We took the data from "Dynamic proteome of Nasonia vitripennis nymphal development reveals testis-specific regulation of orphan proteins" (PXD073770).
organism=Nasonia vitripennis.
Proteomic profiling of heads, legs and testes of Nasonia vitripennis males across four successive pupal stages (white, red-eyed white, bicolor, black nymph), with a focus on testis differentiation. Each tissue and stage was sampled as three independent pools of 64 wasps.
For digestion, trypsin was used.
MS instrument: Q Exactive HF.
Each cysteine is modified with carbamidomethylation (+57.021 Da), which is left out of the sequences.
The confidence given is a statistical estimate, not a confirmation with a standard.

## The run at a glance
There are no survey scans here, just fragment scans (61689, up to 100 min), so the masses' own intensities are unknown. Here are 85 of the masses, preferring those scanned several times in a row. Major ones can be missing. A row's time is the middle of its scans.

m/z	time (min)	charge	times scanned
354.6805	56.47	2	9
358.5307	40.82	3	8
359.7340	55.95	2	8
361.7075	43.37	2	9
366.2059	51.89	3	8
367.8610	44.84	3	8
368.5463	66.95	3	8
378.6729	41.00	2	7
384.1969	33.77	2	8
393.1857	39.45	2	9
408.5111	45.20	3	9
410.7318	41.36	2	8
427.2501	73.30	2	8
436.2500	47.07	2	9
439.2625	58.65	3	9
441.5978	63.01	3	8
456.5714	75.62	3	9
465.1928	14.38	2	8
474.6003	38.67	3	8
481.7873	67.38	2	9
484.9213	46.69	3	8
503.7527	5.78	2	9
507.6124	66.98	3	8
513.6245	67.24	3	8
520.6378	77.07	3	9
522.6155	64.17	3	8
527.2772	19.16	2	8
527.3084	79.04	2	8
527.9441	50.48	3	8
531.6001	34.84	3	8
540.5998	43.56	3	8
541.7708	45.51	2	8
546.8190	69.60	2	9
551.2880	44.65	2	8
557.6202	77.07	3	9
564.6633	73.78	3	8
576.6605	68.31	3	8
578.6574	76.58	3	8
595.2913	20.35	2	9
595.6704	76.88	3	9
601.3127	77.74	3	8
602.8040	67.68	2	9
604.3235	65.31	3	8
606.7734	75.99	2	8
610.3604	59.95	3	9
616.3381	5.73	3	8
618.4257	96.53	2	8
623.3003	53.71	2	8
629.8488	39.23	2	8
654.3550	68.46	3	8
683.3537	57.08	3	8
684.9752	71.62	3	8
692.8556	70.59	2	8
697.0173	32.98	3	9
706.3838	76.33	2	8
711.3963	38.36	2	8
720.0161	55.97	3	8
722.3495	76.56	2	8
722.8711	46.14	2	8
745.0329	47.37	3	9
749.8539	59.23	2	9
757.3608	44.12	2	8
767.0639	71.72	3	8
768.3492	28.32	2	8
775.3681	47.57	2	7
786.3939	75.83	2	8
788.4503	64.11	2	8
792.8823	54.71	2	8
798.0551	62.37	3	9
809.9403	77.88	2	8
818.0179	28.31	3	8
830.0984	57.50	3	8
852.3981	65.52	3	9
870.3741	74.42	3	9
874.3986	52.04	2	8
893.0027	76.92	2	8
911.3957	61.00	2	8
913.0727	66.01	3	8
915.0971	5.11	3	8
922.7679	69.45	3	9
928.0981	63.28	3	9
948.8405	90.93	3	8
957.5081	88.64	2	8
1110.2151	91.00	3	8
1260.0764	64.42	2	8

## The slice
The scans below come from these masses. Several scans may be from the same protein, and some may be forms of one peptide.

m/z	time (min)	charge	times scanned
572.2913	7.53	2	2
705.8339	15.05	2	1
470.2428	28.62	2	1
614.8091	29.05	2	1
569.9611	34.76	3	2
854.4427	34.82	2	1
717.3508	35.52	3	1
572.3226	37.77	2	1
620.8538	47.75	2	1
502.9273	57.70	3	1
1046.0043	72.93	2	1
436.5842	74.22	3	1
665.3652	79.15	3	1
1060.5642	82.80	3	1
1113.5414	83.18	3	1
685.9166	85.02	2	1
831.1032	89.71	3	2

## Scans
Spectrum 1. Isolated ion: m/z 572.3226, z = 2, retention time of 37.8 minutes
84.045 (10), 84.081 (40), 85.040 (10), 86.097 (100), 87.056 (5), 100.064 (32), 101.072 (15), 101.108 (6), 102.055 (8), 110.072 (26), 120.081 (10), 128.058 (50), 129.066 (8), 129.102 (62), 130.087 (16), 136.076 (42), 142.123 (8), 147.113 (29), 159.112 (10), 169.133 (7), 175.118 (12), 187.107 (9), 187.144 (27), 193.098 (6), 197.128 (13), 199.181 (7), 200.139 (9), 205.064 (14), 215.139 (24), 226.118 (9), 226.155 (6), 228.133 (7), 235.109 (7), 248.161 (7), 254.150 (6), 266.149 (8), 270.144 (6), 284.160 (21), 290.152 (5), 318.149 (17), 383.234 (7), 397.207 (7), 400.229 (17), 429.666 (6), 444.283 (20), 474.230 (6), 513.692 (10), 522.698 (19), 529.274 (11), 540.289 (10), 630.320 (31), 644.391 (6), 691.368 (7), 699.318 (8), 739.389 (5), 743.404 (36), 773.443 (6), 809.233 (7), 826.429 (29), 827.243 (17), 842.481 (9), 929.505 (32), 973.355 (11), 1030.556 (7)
Peak identities:
175.12	y1
400.23	y3
529.27	y4
630.32	y5
743.40	y6
929.51	y8
1030.56	y9
215.14	b2
197.13	b2-H2O
284.16	b3-H2O
187.14	a2
84.05	immonium E-H2O
86.10	immonium L/I
101.07	immonium Q
102.06	immonium E
Top candidate: ITSVLTEPQR 99%

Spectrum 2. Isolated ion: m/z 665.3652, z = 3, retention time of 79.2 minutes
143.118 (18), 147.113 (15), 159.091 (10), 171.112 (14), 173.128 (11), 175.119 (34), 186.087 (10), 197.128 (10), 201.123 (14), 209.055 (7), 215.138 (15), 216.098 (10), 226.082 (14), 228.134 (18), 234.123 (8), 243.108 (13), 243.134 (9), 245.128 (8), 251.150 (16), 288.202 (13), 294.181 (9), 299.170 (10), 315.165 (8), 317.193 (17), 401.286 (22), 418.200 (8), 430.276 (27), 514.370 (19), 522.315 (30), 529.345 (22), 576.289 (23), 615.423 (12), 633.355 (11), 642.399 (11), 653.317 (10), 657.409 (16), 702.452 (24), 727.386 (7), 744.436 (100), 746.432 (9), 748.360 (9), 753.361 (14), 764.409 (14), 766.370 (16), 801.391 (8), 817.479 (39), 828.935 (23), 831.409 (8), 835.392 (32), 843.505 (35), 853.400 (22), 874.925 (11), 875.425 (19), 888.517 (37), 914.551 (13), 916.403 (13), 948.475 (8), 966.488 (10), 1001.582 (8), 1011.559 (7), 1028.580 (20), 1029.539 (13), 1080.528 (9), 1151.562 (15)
Peak identities:
175.12	y1
317.19	y3
430.28	y4
529.35	y5
657.41	y6
744.44	y7
843.51	y8
1028.58	y10
251.15	b2
766.37	b7
853.40	b8
966.49	b9
1080.53	b10
1151.56	b11
576.29	b11++
1011.56	y10-NH3
748.36	b7-H2O
835.39	b8-H2O
418.20	b8-H2O++
948.48	b9-H2O
143.12	AV-CO internal
171.11	AV internal
173.13	SL-CO internal
186.09	NA internal
201.12	SL internal
216.10	SQ internal
228.13	LN internal
299.17	LNA internal
315.17	SLN internal
Top candidate: IHDLDTASLNAVSQVLAAR 90%

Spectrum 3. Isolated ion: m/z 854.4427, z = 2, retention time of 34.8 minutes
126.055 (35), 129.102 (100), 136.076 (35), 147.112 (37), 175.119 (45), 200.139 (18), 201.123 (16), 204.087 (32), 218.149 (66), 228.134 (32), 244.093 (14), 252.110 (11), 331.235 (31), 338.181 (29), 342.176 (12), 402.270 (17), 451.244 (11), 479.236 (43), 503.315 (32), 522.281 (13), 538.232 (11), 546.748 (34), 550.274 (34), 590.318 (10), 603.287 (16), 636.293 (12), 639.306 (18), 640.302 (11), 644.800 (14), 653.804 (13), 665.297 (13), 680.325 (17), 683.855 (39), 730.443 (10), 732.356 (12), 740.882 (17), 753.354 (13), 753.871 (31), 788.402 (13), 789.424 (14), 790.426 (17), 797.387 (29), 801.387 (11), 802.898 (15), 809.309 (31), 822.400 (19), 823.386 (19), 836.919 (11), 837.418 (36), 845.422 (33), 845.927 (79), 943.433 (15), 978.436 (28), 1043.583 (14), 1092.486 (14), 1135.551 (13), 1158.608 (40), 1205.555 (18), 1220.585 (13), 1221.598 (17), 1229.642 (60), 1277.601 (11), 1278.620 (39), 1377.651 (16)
Peak identities:
147.11	y1
218.15	y2
331.24	y3
402.27	y4
503.32	y5
730.44	y7
1043.58	y10
1158.61	y11
1229.64	y12
683.86	y13++
740.88	y14++
228.13	b2
342.18	b3
479.24	b4
550.27	b5
665.30	b6
978.44	b9
1092.49	b10
546.75	b10++
1205.56	b11
603.29	b11++
653.80	b12++
1377.65	b13
129.10	y1-H2O
201.12	y2-NH3
732.36	y14-NH3++
788.40	y15-H2O++
538.23	b10-NH3++
644.80	b12-H2O++
680.33	b13-H2O++
200.14	a2
451.24	a4
522.28	a5
845.42	precursor-H2O++
845.93	precursor-NH3++
252.11	NH internal
Top candidate: NLNHADNAQNLTAIAK 99%

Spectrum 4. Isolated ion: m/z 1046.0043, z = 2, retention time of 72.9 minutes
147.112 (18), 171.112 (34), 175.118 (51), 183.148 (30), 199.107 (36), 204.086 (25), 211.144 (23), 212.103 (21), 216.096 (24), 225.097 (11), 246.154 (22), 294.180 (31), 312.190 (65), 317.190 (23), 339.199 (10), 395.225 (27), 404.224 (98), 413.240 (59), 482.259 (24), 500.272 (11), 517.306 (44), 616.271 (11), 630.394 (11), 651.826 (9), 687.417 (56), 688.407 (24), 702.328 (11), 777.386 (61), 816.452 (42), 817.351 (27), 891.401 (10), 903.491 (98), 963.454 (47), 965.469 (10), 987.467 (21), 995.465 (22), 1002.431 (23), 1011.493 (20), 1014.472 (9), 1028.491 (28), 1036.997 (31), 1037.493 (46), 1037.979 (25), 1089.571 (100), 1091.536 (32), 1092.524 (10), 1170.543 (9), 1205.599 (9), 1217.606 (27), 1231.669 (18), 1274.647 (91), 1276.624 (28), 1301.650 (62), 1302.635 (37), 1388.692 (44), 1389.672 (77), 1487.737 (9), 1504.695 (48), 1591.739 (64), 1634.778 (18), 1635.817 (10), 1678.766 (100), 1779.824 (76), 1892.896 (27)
Peak identities:
175.12	y1
246.15	y2
317.19	y3
404.22	y4
517.31	y5
630.39	y6
687.42	y7
816.45	y8
903.49	y9
1089.57	y10
1217.61	y11
1274.65	y12
1389.67	y13
1504.70	y14
1591.74	y15
1678.77	y16
1779.82	y17
1892.90	y18
995.47	y19++
199.11	b2
312.19	b3
413.24	b4
500.27	b5
702.33	b7
817.35	b8
1002.43	b10
294.18	b3-H2O
395.23	b4-H2O
482.26	b5-H2O
171.11	a2
1037.00	precursor-H2O++
1037.49	precursor-NH3++
183.15	PL-CO internal
211.14	PL internal
Top candidate: TPLTSSDDGQWSEGLISAAR 99%

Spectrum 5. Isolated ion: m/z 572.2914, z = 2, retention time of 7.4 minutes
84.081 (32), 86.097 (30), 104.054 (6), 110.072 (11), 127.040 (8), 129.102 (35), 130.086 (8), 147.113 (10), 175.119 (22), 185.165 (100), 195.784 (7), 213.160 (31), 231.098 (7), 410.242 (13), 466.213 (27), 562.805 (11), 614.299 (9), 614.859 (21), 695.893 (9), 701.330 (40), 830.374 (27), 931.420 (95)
Peak identities:
175.12	y1
614.30	y5
701.33	y6
830.37	y7
931.42	y8
466.21	y8++
213.16	b2
185.17	a2
231.10	TE internal
86.10	immonium L/I
110.07	immonium H
Top candidate: VITESSSHQR 99%

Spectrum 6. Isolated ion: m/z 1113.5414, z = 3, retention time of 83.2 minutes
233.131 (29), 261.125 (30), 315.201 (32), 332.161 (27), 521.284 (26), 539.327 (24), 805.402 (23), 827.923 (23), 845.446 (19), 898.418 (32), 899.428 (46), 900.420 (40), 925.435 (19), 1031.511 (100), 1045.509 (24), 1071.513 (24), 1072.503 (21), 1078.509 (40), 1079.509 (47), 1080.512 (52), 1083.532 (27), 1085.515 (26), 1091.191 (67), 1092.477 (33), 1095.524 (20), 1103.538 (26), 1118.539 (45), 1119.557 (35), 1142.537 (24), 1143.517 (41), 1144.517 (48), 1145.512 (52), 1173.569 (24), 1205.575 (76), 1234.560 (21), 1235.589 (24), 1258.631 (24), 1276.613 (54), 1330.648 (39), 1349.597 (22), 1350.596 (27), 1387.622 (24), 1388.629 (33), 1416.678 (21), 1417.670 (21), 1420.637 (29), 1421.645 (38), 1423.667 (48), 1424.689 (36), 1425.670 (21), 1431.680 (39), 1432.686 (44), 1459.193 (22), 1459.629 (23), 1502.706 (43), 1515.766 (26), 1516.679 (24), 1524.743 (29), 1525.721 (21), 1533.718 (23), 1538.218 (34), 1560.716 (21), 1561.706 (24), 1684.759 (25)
Peak identities:
315.20	y3
1031.51	y9
1118.54	y10
1205.58	y11
1276.61	y12
1423.67	y13
1524.74	y14
1684.76	y15
899.43	y16++
1560.72	b28++
Top candidate: CVEATKPLLEAVDNLCTFASSPEFTNQPAK at M+1 70%; or CVEATKPLLEAVDN(deam)LCTFASSPEFTNQPAK 20%
The extra dalton could be deamidation or an isotope peak.

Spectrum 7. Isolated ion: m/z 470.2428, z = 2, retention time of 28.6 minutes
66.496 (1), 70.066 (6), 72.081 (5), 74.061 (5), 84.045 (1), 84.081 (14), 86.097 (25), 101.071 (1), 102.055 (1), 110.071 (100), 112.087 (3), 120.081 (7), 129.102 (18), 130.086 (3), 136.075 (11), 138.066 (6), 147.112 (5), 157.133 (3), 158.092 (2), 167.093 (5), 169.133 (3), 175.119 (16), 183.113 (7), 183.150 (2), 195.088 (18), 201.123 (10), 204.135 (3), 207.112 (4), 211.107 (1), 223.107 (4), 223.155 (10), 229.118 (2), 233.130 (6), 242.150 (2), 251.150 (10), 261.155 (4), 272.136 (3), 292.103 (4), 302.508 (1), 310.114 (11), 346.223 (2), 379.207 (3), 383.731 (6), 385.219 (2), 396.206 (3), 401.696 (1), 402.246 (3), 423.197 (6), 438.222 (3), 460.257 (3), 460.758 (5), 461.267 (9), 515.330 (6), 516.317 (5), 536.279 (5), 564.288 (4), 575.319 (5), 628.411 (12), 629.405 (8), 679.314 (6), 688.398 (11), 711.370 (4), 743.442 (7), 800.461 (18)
Peak identities:
147.11	y1
261.16	y2
461.27	y4
711.37	y6
229.12	b2
129.10	y1-H2O
130.09	y1-NH3
211.11	b2-H2O
102.06	a1
201.12	a2
72.08	immonium V
84.05	immonium E-H2O
84.08	immonium K-NH3
86.10	immonium L/I
136.08	immonium Y
Top candidate: EVSYSLNK 95%
Probable co-eluting peptide: HGDLLLNR (2+, m/z 469.26): y1 175.12, b2 195.09, b3 310.11, y3 402.25, b4 423.20, y4 515.33, b5 536.28, y5 628.41, y6 743.44, y7 800.46

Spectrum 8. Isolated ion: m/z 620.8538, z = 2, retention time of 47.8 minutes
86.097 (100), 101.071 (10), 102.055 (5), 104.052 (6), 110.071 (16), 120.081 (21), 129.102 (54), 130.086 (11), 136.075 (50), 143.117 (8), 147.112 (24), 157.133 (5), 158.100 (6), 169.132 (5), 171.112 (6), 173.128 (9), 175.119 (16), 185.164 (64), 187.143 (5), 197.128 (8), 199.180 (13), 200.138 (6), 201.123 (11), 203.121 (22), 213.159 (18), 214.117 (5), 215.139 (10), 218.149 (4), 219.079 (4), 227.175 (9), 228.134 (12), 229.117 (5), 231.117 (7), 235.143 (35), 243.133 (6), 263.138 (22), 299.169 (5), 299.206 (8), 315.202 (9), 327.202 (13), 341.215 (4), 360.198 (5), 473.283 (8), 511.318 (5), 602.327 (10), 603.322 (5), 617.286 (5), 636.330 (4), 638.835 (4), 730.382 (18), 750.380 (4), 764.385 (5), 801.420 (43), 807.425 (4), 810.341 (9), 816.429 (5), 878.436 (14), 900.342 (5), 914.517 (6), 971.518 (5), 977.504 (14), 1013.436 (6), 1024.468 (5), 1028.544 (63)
Peak identities:
175.12	y1
360.20	y3
473.28	y4
602.33	y5
730.38	y6
801.42	y7
971.52	y9
1028.54	y10
213.16	b2
327.20	b4
511.32	b6
185.16	a2
299.21	a4
143.12	GI-CO internal
171.11	GI internal
200.14	IN-CO internal
214.12	VGG internal
215.14	EI-CO internal
228.13	IN internal
243.13	EI internal
299.17	INA internal
86.10	immonium L/I
101.07	immonium Q
102.06	immonium E
Top candidate: IVGGIAQEINAR 99%

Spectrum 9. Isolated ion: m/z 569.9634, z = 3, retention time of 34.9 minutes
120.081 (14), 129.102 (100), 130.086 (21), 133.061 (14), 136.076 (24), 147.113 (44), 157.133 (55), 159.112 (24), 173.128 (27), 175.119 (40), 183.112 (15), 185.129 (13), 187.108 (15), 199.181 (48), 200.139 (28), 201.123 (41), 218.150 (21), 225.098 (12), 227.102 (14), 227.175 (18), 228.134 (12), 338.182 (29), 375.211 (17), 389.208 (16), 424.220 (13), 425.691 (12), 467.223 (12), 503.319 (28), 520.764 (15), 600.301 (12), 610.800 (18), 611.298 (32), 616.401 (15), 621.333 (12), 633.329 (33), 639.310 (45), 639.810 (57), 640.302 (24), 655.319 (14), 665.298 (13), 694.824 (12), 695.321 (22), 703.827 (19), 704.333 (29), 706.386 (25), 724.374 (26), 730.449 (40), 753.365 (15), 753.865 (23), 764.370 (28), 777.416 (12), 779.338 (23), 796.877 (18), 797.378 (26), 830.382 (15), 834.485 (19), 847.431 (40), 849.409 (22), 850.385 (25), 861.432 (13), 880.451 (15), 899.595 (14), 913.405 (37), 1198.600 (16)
Same neutral mass as scan 3, in a different charge state and at about the same time. Recurring here: that scan's b2, b6, y1, y2, y5 and y7.
Peak identities:
147.11	y1
218.15	y2
503.32	y5
616.40	y6
730.45	y7
228.13	b2
665.30	b6
779.34	b7
850.39	b8
425.69	b8++
129.10	y1-H2O
130.09	y1-NH3
201.12	y2-NH3
200.14	a2
Top candidate: NLNHADNAQNLTAIAK 99%
Probable co-eluting peptide: RPQDNLHPEGEFIR (3+, m/z 569.96): y1 175.12, y5 621.33, b6 724.37, y7 847.43, b7 861.43

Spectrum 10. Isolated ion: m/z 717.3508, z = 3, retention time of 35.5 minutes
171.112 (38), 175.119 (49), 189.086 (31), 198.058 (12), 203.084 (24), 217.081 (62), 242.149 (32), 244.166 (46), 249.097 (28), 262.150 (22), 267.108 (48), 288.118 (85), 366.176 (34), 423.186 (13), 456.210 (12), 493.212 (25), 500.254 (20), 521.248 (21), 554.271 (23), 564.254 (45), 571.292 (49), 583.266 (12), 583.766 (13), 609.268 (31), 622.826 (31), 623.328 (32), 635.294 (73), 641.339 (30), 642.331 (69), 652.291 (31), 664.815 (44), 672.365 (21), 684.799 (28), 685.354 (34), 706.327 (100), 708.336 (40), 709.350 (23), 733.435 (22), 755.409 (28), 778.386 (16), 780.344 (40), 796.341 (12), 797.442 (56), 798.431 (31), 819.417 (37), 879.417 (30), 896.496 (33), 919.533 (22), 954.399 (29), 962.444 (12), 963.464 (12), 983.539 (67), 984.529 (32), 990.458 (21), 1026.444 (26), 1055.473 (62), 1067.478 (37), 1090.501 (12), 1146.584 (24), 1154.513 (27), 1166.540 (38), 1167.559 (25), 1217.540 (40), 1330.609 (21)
Peak identities:
175.12	y1
493.21	y4
564.25	y5
635.29	y6
706.33	y7
819.42	y8
171.11	b2
242.15	b3
571.29	b7
1217.54	b12
609.27	b12++
1330.61	b13
500.25	y5-CH4SO
642.33	y7-CH4SO
Top candidate: AVAAGNSCKQDDIIAAANM(ox)GR at M+1 90%

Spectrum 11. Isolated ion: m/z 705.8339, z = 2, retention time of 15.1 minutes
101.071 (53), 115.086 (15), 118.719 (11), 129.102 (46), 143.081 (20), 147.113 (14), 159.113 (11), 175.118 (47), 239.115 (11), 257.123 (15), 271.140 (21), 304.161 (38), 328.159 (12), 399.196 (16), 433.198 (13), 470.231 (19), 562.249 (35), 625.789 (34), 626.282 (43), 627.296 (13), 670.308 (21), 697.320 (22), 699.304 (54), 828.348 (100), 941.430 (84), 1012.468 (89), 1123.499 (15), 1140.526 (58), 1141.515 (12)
Peak identities:
175.12	y1
304.16	y2
433.20	y3
562.25	y4
699.30	y5
828.35	y6
941.43	y7
1012.47	y8
1140.53	y9
670.31	y11++
143.08	b2
271.14	b3
399.20	b4
470.23	b5
1123.50	y9-NH3
625.79	y10-H2O++
626.28	y10-NH3++
115.09	a2
697.32	precursor-NH3++
257.12	QQ internal
328.16	AQQ internal
101.07	immonium Q
Top candidate: AAQQAIEHEEER 99%

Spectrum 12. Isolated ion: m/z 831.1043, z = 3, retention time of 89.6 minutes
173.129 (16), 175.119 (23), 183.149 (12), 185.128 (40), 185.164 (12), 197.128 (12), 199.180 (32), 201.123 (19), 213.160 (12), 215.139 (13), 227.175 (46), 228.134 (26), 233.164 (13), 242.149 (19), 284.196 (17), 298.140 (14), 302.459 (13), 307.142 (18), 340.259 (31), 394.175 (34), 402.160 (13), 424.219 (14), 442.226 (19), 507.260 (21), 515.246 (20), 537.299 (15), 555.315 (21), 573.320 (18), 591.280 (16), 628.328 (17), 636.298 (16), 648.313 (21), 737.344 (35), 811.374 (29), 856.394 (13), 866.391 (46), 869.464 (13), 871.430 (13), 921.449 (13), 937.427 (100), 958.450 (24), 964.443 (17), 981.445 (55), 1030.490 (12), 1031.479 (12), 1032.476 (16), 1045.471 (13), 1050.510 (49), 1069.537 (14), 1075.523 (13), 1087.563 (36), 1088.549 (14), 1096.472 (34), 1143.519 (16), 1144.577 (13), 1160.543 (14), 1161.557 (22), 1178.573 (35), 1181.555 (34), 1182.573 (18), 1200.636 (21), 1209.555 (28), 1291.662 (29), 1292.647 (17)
Peak identities:
307.14	y2
394.18	y3
507.26	y4
636.30	y5
737.34	y6
866.39	y7
937.43	y8
1050.51	y9
1178.57	y10
1291.66	y11
185.13	b2
573.32	b6
1087.56	b11
1200.64	b12
1160.54	y10-H2O
1161.56	y10-NH3
442.23	b5-H2O
555.32	b6-H2O
1069.54	b11-H2O
173.13	LS-CO internal
197.13	TI-H2O internal
201.12	LS internal
215.14	TI internal
242.15	IQ internal
402.16	SGQE internal
Top candidate: ALSSTIISGQEIIQIAETELSCK 99%
Probable co-eluting peptide: LLLILDPFDCSSLR (2+, m/z 831.45): y1 175.12, b2 227.18, b3 340.26, y8 981.45, y9 1096.47, y10 1209.56

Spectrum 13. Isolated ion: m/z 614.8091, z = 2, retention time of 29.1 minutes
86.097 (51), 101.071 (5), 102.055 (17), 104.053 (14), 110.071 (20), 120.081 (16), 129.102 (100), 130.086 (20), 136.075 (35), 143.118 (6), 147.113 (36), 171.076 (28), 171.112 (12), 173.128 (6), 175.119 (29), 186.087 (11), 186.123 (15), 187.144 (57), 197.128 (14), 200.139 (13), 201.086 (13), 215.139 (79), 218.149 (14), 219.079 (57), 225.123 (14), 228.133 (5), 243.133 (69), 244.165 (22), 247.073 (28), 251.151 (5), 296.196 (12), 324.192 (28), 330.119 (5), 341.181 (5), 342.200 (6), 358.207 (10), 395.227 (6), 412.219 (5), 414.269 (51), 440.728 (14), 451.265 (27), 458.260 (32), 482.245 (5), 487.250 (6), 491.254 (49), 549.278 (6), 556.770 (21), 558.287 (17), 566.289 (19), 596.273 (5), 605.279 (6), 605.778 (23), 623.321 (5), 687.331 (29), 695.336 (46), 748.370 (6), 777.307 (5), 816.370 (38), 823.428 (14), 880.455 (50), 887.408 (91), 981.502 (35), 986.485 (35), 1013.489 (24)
Peak identities:
147.11	y1
244.17	y2
358.21	y3
487.25	y4
558.29	y5
687.33	y6
816.37	y7
887.41	y8
986.49	y9
243.13	b2
342.20	b3
129.10	y1-H2O
130.09	y1-NH3
341.18	y3-NH3
225.12	b2-H2O
324.19	b3-H2O
395.23	b4-H2O
102.06	a1
215.14	a2
86.10	immonium L/I
Top candidate: ELVAEEAENPK 99%
Probable co-eluting peptide: DMTGKEDLYR (2+, m/z 614.29): y1 175.12, b2 247.07, y3 451.27, y4 566.29, y5 695.34, b7 777.31, y6 823.43, y7 880.46, y8 981.50

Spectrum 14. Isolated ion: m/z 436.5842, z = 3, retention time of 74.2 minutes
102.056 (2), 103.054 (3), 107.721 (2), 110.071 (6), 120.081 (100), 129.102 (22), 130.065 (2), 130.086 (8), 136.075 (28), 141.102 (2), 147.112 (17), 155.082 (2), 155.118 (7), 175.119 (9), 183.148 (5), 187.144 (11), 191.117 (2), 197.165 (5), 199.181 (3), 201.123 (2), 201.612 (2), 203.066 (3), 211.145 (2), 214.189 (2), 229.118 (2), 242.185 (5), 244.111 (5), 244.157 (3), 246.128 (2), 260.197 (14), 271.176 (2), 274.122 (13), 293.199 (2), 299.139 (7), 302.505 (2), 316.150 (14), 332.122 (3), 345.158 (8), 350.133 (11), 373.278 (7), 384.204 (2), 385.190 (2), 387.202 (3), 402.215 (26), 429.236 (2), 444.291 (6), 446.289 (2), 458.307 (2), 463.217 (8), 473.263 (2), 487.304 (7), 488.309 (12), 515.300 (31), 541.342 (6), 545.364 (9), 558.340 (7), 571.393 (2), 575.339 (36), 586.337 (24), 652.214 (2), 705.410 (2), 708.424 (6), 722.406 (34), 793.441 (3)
Peak identities:
147.11	y1
260.20	y2
373.28	y3
187.14	y3++
488.31	y4
575.34	y5
722.41	y6
793.44	y7
242.19	b2
402.22	b3
201.61	b3++
515.30	b4
586.34	b5
129.10	y1-H2O
130.09	y1-NH3
384.20	b3-H2O
385.19	b3-NH3
214.19	a2
487.30	a4
558.34	a5
201.12	DL-CO internal
203.07	SD internal
229.12	DL internal
246.13	LC-CO internal
274.12	LC internal
316.15	SDL internal
332.12	FSD-H2O internal
345.16	CLA internal
350.13	FSD internal
429.24	SDLL internal
463.22	FSDL internal
120.08	immonium F
Top candidate: KLCLAFSDLLK 99%

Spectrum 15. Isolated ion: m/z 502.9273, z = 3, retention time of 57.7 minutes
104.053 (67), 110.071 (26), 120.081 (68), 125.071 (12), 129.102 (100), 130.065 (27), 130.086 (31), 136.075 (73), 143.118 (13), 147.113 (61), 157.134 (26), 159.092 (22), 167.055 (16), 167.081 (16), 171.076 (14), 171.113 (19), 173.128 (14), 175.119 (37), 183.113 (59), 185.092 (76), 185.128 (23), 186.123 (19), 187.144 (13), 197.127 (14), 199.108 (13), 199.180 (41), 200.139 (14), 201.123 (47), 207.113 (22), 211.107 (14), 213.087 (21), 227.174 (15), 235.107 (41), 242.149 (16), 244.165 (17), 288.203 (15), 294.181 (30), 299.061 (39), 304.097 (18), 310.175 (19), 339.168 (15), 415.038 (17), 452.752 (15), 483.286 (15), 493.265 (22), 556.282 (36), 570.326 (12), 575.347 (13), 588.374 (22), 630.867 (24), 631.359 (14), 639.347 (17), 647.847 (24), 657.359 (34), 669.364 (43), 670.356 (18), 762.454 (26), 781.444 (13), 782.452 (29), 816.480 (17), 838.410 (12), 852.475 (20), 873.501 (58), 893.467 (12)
Peak identities:
147.11	y1
556.28	y5
669.36	y6
782.45	y7
647.85	y11++
213.09	b2
838.41	b7
129.10	y1-H2O
130.09	y1-NH3
185.09	a2
110.07	immonium H
159.09	immonium W
Top candidate: DPPTWQLLANHSK 90%

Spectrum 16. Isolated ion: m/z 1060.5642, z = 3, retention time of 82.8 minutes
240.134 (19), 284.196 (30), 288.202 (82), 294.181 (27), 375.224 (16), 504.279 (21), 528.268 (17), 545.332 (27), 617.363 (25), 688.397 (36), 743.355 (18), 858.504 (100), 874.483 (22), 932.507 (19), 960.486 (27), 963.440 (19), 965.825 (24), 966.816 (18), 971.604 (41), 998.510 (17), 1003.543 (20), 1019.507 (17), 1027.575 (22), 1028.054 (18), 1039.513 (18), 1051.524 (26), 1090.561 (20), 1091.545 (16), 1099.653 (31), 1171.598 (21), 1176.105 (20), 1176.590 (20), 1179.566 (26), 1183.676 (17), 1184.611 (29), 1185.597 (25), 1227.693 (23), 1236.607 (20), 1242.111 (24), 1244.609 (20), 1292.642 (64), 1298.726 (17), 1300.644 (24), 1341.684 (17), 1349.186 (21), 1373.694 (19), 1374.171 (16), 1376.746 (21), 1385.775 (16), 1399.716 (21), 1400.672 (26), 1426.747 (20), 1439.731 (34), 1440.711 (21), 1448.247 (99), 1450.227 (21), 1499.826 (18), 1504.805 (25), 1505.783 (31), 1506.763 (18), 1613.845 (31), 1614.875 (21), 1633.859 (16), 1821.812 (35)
Peak identities:
288.20	y2
504.28	y4
617.36	y5
688.40	y6
858.50	y8
971.60	y9
1099.65	y10
1227.69	y11
1298.73	y12
1385.78	y13
1499.83	y14
1613.85	y15
932.51	y17++
1242.11	y23++
1292.64	y24++
1349.19	y25++
1399.72	y26++
1448.25	y27++
965.83	y27+++
1504.81	y28++
284.20	b3
1184.61	b12
1176.11	y22-NH3++
1439.73	y27-NH3++
528.27	PTITD internal
Top candidate: AVLPTITDQSSAMHLNNSAQQLGLALTDLR at M+1 99%

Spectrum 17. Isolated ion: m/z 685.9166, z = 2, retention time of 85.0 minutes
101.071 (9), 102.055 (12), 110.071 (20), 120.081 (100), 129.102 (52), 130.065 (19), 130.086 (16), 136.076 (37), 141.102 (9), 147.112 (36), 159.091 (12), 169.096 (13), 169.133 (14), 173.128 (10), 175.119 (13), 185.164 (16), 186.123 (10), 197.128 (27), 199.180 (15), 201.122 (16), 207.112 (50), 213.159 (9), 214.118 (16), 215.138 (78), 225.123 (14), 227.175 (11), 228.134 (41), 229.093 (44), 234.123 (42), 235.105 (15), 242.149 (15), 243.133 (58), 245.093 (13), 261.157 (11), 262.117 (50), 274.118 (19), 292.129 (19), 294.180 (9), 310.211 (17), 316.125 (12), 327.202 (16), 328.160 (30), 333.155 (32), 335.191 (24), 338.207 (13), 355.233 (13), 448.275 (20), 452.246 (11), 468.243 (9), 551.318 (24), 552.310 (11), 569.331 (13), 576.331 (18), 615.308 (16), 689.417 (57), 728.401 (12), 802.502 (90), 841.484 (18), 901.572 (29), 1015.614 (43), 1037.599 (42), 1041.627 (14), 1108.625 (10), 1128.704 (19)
Peak identities:
147.11	y1
335.19	y3
448.28	y4
576.33	y5
689.42	y6
802.50	y7
901.57	y8
1015.61	y9
1128.70	y10
243.13	b2
569.33	b5
129.10	y1-H2O
130.09	y1-NH3
225.12	b2-H2O
338.21	b3-H2O
452.25	b4-H2O
551.32	b5-H2O
102.06	a1
215.14	a2
327.20	LNV internal
355.23	ILQ internal
101.07	immonium Q
Top candidate: ELLNVILQISTK 99%

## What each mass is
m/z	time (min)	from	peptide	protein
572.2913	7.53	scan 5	VITESSSHQR	Talin-1 (A0A7M7H5R8)
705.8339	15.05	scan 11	AAQQAIEHEEER	Talin-1 (A0A7M7H5R8)
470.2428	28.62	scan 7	EVSYSLNK	Talin-1 (A0A7M7H5R8)
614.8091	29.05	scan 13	ELVAEEAENPK	Talin-1 (A0A7M7H5R8)
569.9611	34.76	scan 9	NLNHADNAQNLTAIAK	Talin-1 (A0A7M7H5R8)
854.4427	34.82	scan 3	NLNHADNAQNLTAIAK	Talin-1 (A0A7M7H5R8)
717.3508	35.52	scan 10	AVAAGNSCKQDDIIAAANM(ox)GR at M+1	Talin-1 (A0A7M7H5R8)
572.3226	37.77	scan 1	ITSVLTEPQR	Talin-1 (A0A7M7H5R8)
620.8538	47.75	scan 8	IVGGIAQEINAR	Talin-1 (A0A7M7H5R8)
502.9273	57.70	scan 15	DPPTWQLLANHSK	Talin-1 (A0A7M7H5R8)
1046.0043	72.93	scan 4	TPLTSSDDGQWSEGLISAAR	Talin-1 (A0A7M7H5R8)
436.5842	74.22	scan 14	KLCLAFSDLLK	Talin-1 (A0A7M7H5R8)
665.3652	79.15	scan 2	IHDLDTASLNAVSQVLAAR	Talin-1 (A0A7M7H5R8)
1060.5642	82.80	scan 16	AVLPTITDQSSAMHLNNSAQQLGLALTDLR at M+1	Talin-1 (A0A7M7H5R8)
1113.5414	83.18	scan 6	CVEATKPLLEAVDNLCTFASSPEFTNQPAK at M+1 (uncertain)	Talin-1 (A0A7M7H5R8)
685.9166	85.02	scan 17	ELLNVILQISTK	Talin-1 (A0A7M7H5R8)
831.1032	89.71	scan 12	ALSSTIISGQEIIQIAETELSCK	Talin-1 (A0A7M7H5R8)

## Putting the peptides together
- Scans 1, 2, 3, 4, 5, 6, 7, 8, 9, 10, 11, 12, 13, 14, 15, 16 and 17: 16 peptides of Talin-1 (A0A7M7H5R8). These scans cover residues 135-145, 507-539, 636-646, 1029-1058, 1198-1221, 1579-1608, 1647-1659, 1693-1711, 2212-2232, 2272-2283, 2401-2420, 2495-2506, 2514-2525 and 2807-2816 of its 2825 residues.